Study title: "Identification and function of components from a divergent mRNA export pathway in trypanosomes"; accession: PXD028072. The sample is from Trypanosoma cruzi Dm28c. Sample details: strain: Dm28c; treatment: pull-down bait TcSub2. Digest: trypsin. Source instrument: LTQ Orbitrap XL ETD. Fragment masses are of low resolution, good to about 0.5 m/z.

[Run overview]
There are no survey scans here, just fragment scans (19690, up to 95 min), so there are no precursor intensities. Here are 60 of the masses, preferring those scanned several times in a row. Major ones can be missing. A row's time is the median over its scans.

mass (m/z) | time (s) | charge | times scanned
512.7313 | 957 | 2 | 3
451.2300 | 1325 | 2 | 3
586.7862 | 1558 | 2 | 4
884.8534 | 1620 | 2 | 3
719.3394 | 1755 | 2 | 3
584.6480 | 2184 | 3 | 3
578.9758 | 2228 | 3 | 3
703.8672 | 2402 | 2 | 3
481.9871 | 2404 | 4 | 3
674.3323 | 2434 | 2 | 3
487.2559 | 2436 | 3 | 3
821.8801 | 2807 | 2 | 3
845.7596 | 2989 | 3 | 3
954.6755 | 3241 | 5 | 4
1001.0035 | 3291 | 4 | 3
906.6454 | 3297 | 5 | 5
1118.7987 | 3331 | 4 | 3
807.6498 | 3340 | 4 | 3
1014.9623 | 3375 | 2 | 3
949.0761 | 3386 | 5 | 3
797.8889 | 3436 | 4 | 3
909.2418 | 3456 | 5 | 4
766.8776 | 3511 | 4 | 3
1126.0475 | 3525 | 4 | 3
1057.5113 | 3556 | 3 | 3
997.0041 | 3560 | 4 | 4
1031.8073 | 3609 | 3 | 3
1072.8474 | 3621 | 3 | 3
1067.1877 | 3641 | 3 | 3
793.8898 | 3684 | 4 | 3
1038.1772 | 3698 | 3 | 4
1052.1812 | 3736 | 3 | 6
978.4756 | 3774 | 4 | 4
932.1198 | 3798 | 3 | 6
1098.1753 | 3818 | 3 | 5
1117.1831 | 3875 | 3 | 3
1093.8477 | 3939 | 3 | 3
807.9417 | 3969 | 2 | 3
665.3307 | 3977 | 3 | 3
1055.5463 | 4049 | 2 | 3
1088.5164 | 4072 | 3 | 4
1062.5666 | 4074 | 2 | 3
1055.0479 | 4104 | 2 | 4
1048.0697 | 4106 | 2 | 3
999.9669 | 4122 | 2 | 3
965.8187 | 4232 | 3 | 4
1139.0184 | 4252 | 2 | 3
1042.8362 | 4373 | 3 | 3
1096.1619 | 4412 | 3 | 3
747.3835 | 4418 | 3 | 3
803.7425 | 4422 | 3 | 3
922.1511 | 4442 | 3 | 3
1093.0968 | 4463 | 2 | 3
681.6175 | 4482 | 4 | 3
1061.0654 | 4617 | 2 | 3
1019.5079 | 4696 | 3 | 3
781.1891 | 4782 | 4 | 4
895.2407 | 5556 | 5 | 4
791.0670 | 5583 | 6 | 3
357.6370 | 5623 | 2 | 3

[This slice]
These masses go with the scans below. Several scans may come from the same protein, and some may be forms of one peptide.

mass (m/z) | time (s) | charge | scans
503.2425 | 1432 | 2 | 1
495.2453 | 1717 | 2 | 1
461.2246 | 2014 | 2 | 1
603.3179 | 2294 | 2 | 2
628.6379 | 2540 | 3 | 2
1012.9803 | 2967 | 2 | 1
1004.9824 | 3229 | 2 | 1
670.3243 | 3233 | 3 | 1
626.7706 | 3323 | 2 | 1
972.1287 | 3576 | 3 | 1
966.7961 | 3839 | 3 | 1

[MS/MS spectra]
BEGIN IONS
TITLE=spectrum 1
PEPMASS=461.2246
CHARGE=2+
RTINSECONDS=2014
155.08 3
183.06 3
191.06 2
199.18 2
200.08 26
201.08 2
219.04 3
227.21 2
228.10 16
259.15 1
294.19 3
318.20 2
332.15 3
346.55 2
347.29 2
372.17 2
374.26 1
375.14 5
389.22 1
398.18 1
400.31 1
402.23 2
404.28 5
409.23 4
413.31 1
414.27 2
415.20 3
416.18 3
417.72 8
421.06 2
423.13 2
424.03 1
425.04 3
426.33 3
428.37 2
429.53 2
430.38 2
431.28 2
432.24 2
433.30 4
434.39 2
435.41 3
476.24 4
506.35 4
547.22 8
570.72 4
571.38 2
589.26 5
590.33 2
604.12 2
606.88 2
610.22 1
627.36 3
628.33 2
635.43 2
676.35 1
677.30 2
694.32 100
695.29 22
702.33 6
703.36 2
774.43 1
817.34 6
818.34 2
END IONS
Ions assigned: 433.30 is y4, 547.22 is y5 +N, 694.32 is y6 +F, 404.28 is y7^2 +I, 228.10 is b2 +NI, 375.14 is b3 +F, 415.20 is y4-H2O, 416.18 is y4-NH3, 200.08 is a2, 695.29 is y6+i
Proposed peptides:
1. NIFNDGNK (confidence 85%)
From: PTBP1-like RNA recognition motif 2 domain-containing protein (C3747_55g103, A0A2V2WTR9)

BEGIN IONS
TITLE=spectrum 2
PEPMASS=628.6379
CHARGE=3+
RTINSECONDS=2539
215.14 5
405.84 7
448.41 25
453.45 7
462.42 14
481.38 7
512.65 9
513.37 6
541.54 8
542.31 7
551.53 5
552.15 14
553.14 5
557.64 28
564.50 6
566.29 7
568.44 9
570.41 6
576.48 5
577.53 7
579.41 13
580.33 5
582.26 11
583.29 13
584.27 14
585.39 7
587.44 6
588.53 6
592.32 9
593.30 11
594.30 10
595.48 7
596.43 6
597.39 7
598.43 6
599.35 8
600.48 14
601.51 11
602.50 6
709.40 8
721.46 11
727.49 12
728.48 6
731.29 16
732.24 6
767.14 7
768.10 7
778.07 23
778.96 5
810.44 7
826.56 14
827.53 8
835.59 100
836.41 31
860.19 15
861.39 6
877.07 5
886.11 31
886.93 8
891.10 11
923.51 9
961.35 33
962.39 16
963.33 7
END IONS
Ions assigned: 731.29 is y5, 860.19 is y6 +E, 961.35 is y7 +T, 579.41 is y9^2 +PV, 721.46 is y11^2 +RQ, 778.07 is y12^2 +I, 835.59 is y13^2 +D, 557.64 is y13^3, 886.11 is y14^2 +T, 215.14 is b2 +IT, 599.35 is b5 +DIR, 727.49 is b6 +Q, 923.51 is b8 +PV, 462.42 is b8^2, 512.65 is b9^2 +T, 577.53 is b10^2 +E, 826.56 is y13-H2O^2, 582.26 is b5-NH3, 709.40 is b6-H2O, 568.44 is b10-H2O^2, 728.48 is b6+i, 732.24 is y5+i, 962.39 is y7+i
Proposed peptides:
1. ITDIRQPVTEDMM[Oxidation]YR (confidence 50%)
2. ITDIRQPVTEDM[Oxidation]MYR (confidence 45%)
Too few site-determining ions to place the modification firmly.
From: PTBP1-like RNA recognition motif 2 domain-containing protein (C3747_55g103, A0A2V2WTR9)

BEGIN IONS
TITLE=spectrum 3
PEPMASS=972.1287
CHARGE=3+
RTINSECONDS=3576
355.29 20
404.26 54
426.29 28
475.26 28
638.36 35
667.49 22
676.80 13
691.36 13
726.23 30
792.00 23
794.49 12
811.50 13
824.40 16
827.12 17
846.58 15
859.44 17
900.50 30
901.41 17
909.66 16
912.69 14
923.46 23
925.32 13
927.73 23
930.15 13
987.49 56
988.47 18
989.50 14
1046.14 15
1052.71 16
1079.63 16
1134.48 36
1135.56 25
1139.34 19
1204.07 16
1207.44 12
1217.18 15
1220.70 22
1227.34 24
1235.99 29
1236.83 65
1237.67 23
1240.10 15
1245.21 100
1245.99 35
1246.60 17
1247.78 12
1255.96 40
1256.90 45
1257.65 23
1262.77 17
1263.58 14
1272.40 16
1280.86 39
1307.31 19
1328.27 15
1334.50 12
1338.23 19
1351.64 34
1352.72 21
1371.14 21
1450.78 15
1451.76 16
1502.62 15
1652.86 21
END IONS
Ions assigned: 404.26 is y3 +TQR, 475.26 is y4 +A, 638.36 is y5 +Y, 900.50 is y7 +DM[Oxidation], 987.49 is y8 +S, 1134.48 is y9 +F, 1052.71 is y18^2, 1245.21 is y22^2, 1280.86 is y23^2 +A, 355.29 is b3 +LQI, 426.29 is b4 +A, 811.50 is b8, 1351.64 is b13, 1450.78 is b14 +V, 726.23 is b14^2, 1652.86 is b16 +MA, 827.12 is b16^2, 1139.34 is b21^2, 1220.70 is b22^2 +Y, 1255.96 is b23^2 +A, 1328.27 is y24-H2O^2, 794.49 is b8-NH3, 667.49 is y11^2 or b13-H2O^2, 901.41 is y7+i, 988.47 is y8+i, 1135.56 is y9+i, 1352.72 is b13+i, 1451.76 is b14+i
Proposed peptides:
1. LQIAPSSNPNETVVMAQFSDM[Oxidation]YATQR (confidence 99%)
From: PTBP1-like RNA recognition motif 2 domain-containing protein (C3747_55g103, A0A2V2WTR9)

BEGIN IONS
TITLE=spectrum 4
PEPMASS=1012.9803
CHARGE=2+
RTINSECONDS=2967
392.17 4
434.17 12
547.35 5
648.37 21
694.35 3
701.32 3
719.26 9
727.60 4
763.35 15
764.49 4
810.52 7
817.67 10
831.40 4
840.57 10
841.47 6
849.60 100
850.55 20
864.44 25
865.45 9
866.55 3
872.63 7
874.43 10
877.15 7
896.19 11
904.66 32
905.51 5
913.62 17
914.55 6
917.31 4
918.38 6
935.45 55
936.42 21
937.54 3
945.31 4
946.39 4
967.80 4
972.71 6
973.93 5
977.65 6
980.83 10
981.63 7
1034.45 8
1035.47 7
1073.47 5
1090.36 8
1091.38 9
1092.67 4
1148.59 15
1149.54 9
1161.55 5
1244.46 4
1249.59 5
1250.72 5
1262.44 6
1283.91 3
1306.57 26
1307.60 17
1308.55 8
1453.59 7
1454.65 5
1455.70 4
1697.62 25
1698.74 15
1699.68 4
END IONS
Ions assigned: 434.17 is y3 +C[Carbamidomethyl]VR, 547.35 is y4 +L, 648.37 is y5 +T, 763.35 is y6 +D, 864.44 is y7 +T, 935.45 is y8 +A, 1034.45 is y9 +V, 1148.59 is y10 +N, 1249.59 is y11 +T, 1306.57 is y12 +G, 1453.59 is y13 +M[Oxidation], 1697.62 is y15 +PF, 849.60 is y15^2, 913.62 is y16^2 +Q, 977.65 is y17^2 +Q, 719.26 is b6, 1090.36 is b10, 1161.55 is b11 +A, 1262.44 is b12 +T, 918.38 is y8-NH3, 840.57 is y15-H2O^2, 904.66 is y16-H2O^2, 701.32 is b6-H2O, 1073.47 is b10-NH3, 1244.46 is b12-H2O, 764.49 is y6+i, 865.45 is y7+i, 936.42 is y8+i, 1035.47 is y9+i, 1149.54 is y10+i, 1250.72 is y11+i, 1307.60 is y12+i, 1454.65 is y13+i, 1698.74 is y15+i
Proposed peptides:
1. AQQPFM[Oxidation]GTNVATDTLC[Carbamidomethyl]VR (confidence 99%)
From: PTBP1-like RNA recognition motif 2 domain-containing protein (C3747_55g103, A0A2V2WTR9)

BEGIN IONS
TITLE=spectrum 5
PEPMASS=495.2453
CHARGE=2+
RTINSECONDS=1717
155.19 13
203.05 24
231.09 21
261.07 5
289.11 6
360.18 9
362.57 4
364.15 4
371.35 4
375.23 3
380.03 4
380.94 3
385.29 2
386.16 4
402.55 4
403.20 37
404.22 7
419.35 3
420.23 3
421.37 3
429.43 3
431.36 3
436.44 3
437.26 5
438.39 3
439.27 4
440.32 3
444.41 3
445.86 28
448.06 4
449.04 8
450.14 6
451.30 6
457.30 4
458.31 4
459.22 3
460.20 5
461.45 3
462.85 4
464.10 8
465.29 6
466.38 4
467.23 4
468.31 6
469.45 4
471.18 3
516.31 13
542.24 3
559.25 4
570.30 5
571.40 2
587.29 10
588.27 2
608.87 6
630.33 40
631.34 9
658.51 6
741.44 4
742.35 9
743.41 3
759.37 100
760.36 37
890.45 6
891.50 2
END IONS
Ions assigned: 289.11 is y2 +NR, 403.20 is y3 +N, 516.31 is y4 +L, 630.33 is y5 +N, 759.37 is y6 +E, 890.45 is y7 +M, 445.86 is y7^2, 231.09 is b2 +VM, 360.18 is b3 +E, 587.29 is b5 +NL, 385.29 is y3-H2O, 386.16 is y3-NH3, 741.44 is y6-H2O, 742.35 is y6-NH3, 570.30 is b5-NH3, 203.05 is a2, 559.25 is a5, 404.22 is y3+i, 571.40 is b5-NH3+i, 588.27 is b5+i, 631.34 is y5+i, 743.41 is y6-NH3+i, 760.36 is y6+i, 891.50 is y7+i
Proposed peptides:
1. VMENLNNR (confidence 99%)
From: PTBP1-like RNA recognition motif 2 domain-containing protein (C3747_55g103, A0A2V2WTR9)

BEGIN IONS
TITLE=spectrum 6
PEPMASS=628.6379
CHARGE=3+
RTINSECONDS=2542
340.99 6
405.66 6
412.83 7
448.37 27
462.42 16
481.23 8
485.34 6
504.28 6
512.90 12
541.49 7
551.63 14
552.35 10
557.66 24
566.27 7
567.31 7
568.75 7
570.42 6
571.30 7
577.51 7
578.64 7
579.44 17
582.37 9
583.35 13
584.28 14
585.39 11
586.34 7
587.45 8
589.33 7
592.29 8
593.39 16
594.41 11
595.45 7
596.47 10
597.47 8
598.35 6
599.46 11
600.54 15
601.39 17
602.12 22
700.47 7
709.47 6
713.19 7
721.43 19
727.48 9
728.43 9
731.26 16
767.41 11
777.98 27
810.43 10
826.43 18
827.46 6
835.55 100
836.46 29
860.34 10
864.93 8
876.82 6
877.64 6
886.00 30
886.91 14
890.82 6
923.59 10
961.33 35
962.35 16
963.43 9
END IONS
Ions assigned: 485.34 is y3 +M[Oxidation]YR, 731.26 is y5 +DM, 860.34 is y6 +E, 961.33 is y7 +T, 579.44 is y9^2 +PV, 721.43 is y11^2 +RQ, 777.98 is y12^2 +I, 835.55 is y13^2 +D, 886.00 is y14^2 +T, 599.46 is b5, 727.48 is b6 +Q, 412.83 is b7^2 +P, 923.59 is b8 +V, 462.42 is b8^2, 512.90 is b9^2 +T, 577.51 is b10^2 +E, 700.47 is b12^2 +DM, 582.37 is b5-NH3, 709.47 is b6-H2O, 481.23 is y7^2 or y11^3, 962.35 is y7+i
Proposed peptides:
1. ITDIRQPVTEDMM[Oxidation]YR (confidence 90%)
2. ITDIRQPVTEDM[Oxidation]MYR (confidence 10%)
Too few site-determining ions to place the modification firmly.
From: PTBP1-like RNA recognition motif 2 domain-containing protein (C3747_55g103, A0A2V2WTR9)

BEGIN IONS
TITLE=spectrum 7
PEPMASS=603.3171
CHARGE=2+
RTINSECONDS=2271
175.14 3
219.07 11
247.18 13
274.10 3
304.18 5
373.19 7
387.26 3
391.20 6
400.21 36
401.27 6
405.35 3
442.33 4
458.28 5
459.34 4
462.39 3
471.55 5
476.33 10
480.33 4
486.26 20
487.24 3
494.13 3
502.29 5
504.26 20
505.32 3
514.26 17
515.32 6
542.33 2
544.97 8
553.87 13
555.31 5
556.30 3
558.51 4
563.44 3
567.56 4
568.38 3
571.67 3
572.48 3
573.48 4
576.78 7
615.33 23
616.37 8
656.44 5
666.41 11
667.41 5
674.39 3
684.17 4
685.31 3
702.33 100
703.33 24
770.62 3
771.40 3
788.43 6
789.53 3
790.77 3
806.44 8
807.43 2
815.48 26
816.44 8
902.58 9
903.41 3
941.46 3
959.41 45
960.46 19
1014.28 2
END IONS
Ions assigned: 175.14 is y1 +R, 400.21 is y3 +PQ, 514.26 is y4 +N, 615.33 is y5 +T, 702.33 is y6 +S, 815.48 is y7 +I, 902.58 is y8 +S, 959.41 is y9 +G, 553.87 is y10^2 +F, 247.18 is b2 +VF, 304.18 is b3 +G, 391.20 is b4 +S, 504.26 is b5 +I, 806.44 is b8 +STN, 941.46 is y9-H2O, 373.19 is b4-H2O, 486.26 is b5-H2O, 674.39 is b7-H2O, 788.43 is b8-H2O, 219.07 is a2, 476.33 is a5, 401.27 is y3+i, 487.24 is b5-H2O+i, 505.32 is b5+i, 515.32 is y4+i, 616.37 is y5+i, 703.33 is y6+i, 807.43 is b8+i, 816.44 is y7+i, 960.46 is y9+i
Proposed peptides:
1. VFGSISTNPQR (confidence 99%)
From: PTBP1-like RNA recognition motif 2 domain-containing protein (C3747_55g103, A0A2V2WTR9)

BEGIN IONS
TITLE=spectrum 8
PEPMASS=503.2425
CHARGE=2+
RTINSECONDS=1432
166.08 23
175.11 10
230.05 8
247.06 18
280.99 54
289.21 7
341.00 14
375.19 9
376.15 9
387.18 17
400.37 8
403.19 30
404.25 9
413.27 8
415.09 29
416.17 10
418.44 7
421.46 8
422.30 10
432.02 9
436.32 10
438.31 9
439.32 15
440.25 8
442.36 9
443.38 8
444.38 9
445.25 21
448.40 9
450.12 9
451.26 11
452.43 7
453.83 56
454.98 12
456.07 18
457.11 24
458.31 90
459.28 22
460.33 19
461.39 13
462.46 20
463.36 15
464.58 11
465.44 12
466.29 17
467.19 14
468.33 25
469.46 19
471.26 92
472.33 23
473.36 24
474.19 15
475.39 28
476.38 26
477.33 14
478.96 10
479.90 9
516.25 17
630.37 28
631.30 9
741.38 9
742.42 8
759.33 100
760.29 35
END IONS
Against scan 5, the neutral mass is about 15.99 Da heavier. Shared peaks include scan 5's y2, y3, y4, y5 and y6. Moved by the same mass, divided by the ion's charge: scan 5's b2 to 247.06, b3 to 376.15, y7^2 to 453.83.
Ions assigned: 175.11 is y1 +R, 289.21 is y2 +N, 403.19 is y3 +N, 516.25 is y4 +L, 630.37 is y5 +N, 759.33 is y6 +E, 453.83 is y7^2 +M[Oxidation], 247.06 is b2 +VM[Oxidation], 376.15 is b3 +E, 741.38 is y6-H2O, 404.25 is y3+i, 631.30 is y5+i, 760.29 is y6+i
Proposed peptides:
1. VM[Oxidation]ENLNNR (confidence 99%)
From: PTBP1-like RNA recognition motif 2 domain-containing protein (C3747_55g103, A0A2V2WTR9)

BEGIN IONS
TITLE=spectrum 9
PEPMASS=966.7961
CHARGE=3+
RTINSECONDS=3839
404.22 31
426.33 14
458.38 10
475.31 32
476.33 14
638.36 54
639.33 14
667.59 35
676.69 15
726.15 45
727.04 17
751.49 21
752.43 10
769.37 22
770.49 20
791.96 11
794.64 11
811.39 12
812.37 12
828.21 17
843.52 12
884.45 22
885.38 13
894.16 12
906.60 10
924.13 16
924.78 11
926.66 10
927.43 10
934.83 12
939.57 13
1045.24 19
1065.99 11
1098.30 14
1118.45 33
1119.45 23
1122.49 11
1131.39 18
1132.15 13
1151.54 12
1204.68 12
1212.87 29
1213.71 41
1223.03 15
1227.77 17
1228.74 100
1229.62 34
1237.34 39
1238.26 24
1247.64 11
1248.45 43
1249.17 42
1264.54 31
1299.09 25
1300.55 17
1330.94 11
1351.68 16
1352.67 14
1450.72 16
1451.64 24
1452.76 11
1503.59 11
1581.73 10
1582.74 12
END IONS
Relative to scan 3, this peptide measures about 16.00 Da lighter. Recurring here: scan 3's b4, b8, b13, b14, b14^2, y3, y4 and y5. Moved by the same mass, divided by the ion's charge: that scan's b21^2 to 1131.39, b22^2 to 1212.87, b23^2 to 1248.45, y7 to 884.45, y9 to 1118.45.
Ions assigned: 404.22 is y3 +TQR, 475.31 is y4 +A, 638.36 is y5 +Y, 769.37 is y6 +M, 884.45 is y7 +D, 1118.45 is y9 +FS, 1237.34 is y22^2, 426.33 is b4, 811.39 is b8, 1151.54 is b11 +PNE, 1351.68 is b13 +TV, 676.69 is b13^2, 1450.72 is b14 +V, 726.15 is b14^2, 1581.73 is b15 +M, 1065.99 is b20^2, 1131.39 is b21^2 +M, 1212.87 is b22^2 +Y, 1248.45 is b23^2 +A, 1299.09 is b24^2 +T, 1300.55 is y11-NH3, 667.59 is b13-H2O^2, 476.33 is y4+i, 639.33 is y5+i, 885.38 is y7+i, 1119.45 is y9+i, 1352.67 is b13+i, 1582.74 is b15+i
Proposed peptides:
1. LQIAPSSNPNETVVMAQFSDMYATQR (confidence 90%)
From: PTBP1-like RNA recognition motif 2 domain-containing protein (C3747_55g103, A0A2V2WTR9)

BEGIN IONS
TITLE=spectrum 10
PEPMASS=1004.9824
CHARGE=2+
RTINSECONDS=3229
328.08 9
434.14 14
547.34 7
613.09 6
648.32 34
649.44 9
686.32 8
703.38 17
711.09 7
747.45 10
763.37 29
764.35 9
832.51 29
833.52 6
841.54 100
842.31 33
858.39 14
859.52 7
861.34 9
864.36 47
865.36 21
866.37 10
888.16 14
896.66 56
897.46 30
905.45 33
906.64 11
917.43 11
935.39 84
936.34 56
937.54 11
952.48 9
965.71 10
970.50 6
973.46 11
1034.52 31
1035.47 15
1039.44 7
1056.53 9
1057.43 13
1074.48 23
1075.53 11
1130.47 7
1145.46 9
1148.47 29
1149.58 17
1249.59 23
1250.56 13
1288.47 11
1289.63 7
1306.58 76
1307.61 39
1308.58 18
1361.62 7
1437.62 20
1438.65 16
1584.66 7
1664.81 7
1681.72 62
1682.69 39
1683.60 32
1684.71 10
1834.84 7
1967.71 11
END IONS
Relative to scan 4, this peptide measures about 16.00 Da lighter. Shared peaks include that scan's y5, y6, y7, y8, y9, y10, y11 and y12. Moved by the same mass: scan 4's b6 to 703.38, b10 to 1074.48, b11 to 1145.46, y13 to 1437.62, y15 to 1681.72.
Ions assigned: 434.14 is y3 +C[Carbamidomethyl]VR, 547.34 is y4 +L, 648.32 is y5 +T, 763.37 is y6 +D, 864.36 is y7 +T, 935.39 is y8 +A, 1034.52 is y9 +V, 1148.47 is y10 +N, 1249.59 is y11 +T, 1306.58 is y12 +G, 1437.62 is y13 +M, 1584.66 is y14 +F, 1681.72 is y15 +P, 841.54 is y15^2, 905.45 is y16^2 +Q, 328.08 is b3 +AQQ, 703.38 is b6 +PFM, 861.34 is b8 +GT, 1074.48 is b10 +NV, 1145.46 is b11 +A, 1361.62 is b13 +TD, 1834.84 is b17, 917.43 is y8-H2O, 1130.47 is y10-H2O, 1664.81 is y15-NH3, 832.51 is y15-H2O^2, 686.32 is b6-NH3, 1056.53 is b10-H2O, 1057.43 is b10-NH3, 649.44 is y5+i, 764.35 is y6+i, 865.36 is y7+i, 936.34 is y8+i, 1035.47 is y9+i, 1075.53 is b10+i, 1149.58 is y10+i, 1250.56 is y11+i, 1307.61 is y12+i, 1438.65 is y13+i, 1682.69 is y15+i
Proposed peptides:
1. AQQPFMGTNVATDTLC[Carbamidomethyl]VR (confidence 99%)
From: PTBP1-like RNA recognition motif 2 domain-containing protein (C3747_55g103, A0A2V2WTR9)

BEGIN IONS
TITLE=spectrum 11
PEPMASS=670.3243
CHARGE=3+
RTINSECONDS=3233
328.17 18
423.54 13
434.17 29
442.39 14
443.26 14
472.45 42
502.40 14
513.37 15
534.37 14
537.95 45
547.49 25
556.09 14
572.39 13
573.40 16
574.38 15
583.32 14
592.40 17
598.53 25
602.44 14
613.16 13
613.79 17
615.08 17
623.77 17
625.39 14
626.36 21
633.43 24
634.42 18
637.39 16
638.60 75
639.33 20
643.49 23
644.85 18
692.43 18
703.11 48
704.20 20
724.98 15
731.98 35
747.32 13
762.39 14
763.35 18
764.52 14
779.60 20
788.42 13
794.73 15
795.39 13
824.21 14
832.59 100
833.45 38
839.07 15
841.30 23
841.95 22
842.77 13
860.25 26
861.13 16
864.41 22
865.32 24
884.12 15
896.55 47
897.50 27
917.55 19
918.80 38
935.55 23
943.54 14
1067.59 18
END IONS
Same neutral mass as scan 10, at another charge and at about the same time. Recurring here: that scan's b3, b6, y3, y4, y6, y7, y8 and y15^2.
Ions assigned: 434.17 is y3 +C[Carbamidomethyl]VR, 547.49 is y4 +L, 763.35 is y6 +DT, 864.41 is y7 +T, 935.55 is y8 +A, 625.39 is y11^2 +TNV, 841.30 is y15^2, 328.17 is b3 +AQQ, 572.39 is b5 +PF, 703.11 is b6 +M, 537.95 is b10^2, 573.40 is b11^2 +A, 623.77 is b12^2 +T, 731.98 is b14^2 +DT, 788.42 is b15^2 +L, 832.59 is y15-H2O^2, 896.55 is y16-H2O^2, 704.20 is b6+i
Proposed peptides:
1. AQQPFMGTNVATDTLC[Carbamidomethyl]VR (confidence 99%)
From: PTBP1-like RNA recognition motif 2 domain-containing protein (C3747_55g103, A0A2V2WTR9)

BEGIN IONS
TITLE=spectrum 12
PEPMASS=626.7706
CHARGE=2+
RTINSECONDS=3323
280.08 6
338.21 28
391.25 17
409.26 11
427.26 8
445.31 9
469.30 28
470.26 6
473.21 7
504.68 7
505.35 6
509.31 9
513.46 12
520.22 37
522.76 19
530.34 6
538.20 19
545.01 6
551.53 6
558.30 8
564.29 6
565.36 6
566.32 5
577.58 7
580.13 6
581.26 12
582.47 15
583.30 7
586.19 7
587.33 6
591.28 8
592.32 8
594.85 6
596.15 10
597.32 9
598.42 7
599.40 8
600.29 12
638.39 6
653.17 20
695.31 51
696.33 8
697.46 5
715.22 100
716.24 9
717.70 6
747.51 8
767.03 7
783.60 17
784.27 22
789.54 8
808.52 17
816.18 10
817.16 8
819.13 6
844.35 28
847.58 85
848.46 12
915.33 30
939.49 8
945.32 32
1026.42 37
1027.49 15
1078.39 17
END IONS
Ions assigned: 338.21 is y2 +YR, 469.30 is y3 +M, 600.29 is y4 +M, 715.22 is y5 +D, 844.35 is y6 +E, 945.32 is y7 +T, 473.21 is y7^2, 522.76 is y8^2 +V, 409.26 is b4, 538.20 is b5 +E, 653.17 is b6 +D, 784.27 is b7 +M, 915.33 is b8 +M, 1078.39 is b9 +Y, 391.25 is b4-H2O, 520.22 is b5-H2O, 280.08 is a3, 470.26 is y3+i, 716.24 is y5+i
Proposed peptides:
1. [Gln->pyro-Glu]-QPVTEDMMYR (confidence 99%)
From: PTBP1-like RNA recognition motif 2 domain-containing protein (C3747_55g103, A0A2V2WTR9)

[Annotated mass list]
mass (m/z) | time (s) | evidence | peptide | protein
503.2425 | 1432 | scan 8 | VM[Oxidation]ENLNNR | PTBP1-like RNA recognition motif 2 domain-containing protein (A0A2V2WTR9)
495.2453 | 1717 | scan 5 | VMENLNNR | PTBP1-like RNA recognition motif 2 domain-containing protein (A0A2V2WTR9)
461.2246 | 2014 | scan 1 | NIFNDGNK | PTBP1-like RNA recognition motif 2 domain-containing protein (A0A2V2WTR9)
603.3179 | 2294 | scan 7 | VFGSISTNPQR | PTBP1-like RNA recognition motif 2 domain-containing protein (A0A2V2WTR9)
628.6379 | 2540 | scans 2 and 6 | ITDIRQPVTEDMM[Oxidation]YR (site uncertain) | PTBP1-like RNA recognition motif 2 domain-containing protein (A0A2V2WTR9)
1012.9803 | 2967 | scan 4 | AQQPFM[Oxidation]GTNVATDTLC[Carbamidomethyl]VR | PTBP1-like RNA recognition motif 2 domain-containing protein (A0A2V2WTR9)
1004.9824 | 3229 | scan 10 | AQQPFMGTNVATDTLC[Carbamidomethyl]VR | PTBP1-like RNA recognition motif 2 domain-containing protein (A0A2V2WTR9)
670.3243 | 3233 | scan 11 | AQQPFMGTNVATDTLC[Carbamidomethyl]VR | PTBP1-like RNA recognition motif 2 domain-containing protein (A0A2V2WTR9)
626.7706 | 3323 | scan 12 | [Gln->pyro-Glu]-QPVTEDMMYR | PTBP1-like RNA recognition motif 2 domain-containing protein (A0A2V2WTR9)
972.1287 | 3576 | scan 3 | LQIAPSSNPNETVVMAQFSDM[Oxidation]YATQR | PTBP1-like RNA recognition motif 2 domain-containing protein (A0A2V2WTR9)
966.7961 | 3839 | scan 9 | LQIAPSSNPNETVVMAQFSDMYATQR | PTBP1-like RNA recognition motif 2 domain-containing protein (A0A2V2WTR9)

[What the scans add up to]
- Scans 1, 2, 3, 4, 5, 6, 7, 8, 9, 10, 11 and 12: 7 peptides of PTBP1-like RNA recognition motif 2 domain-containing protein (C3747_55g103, A0A2V2WTR9). These scans cover residues 27-112 of its 464 residues.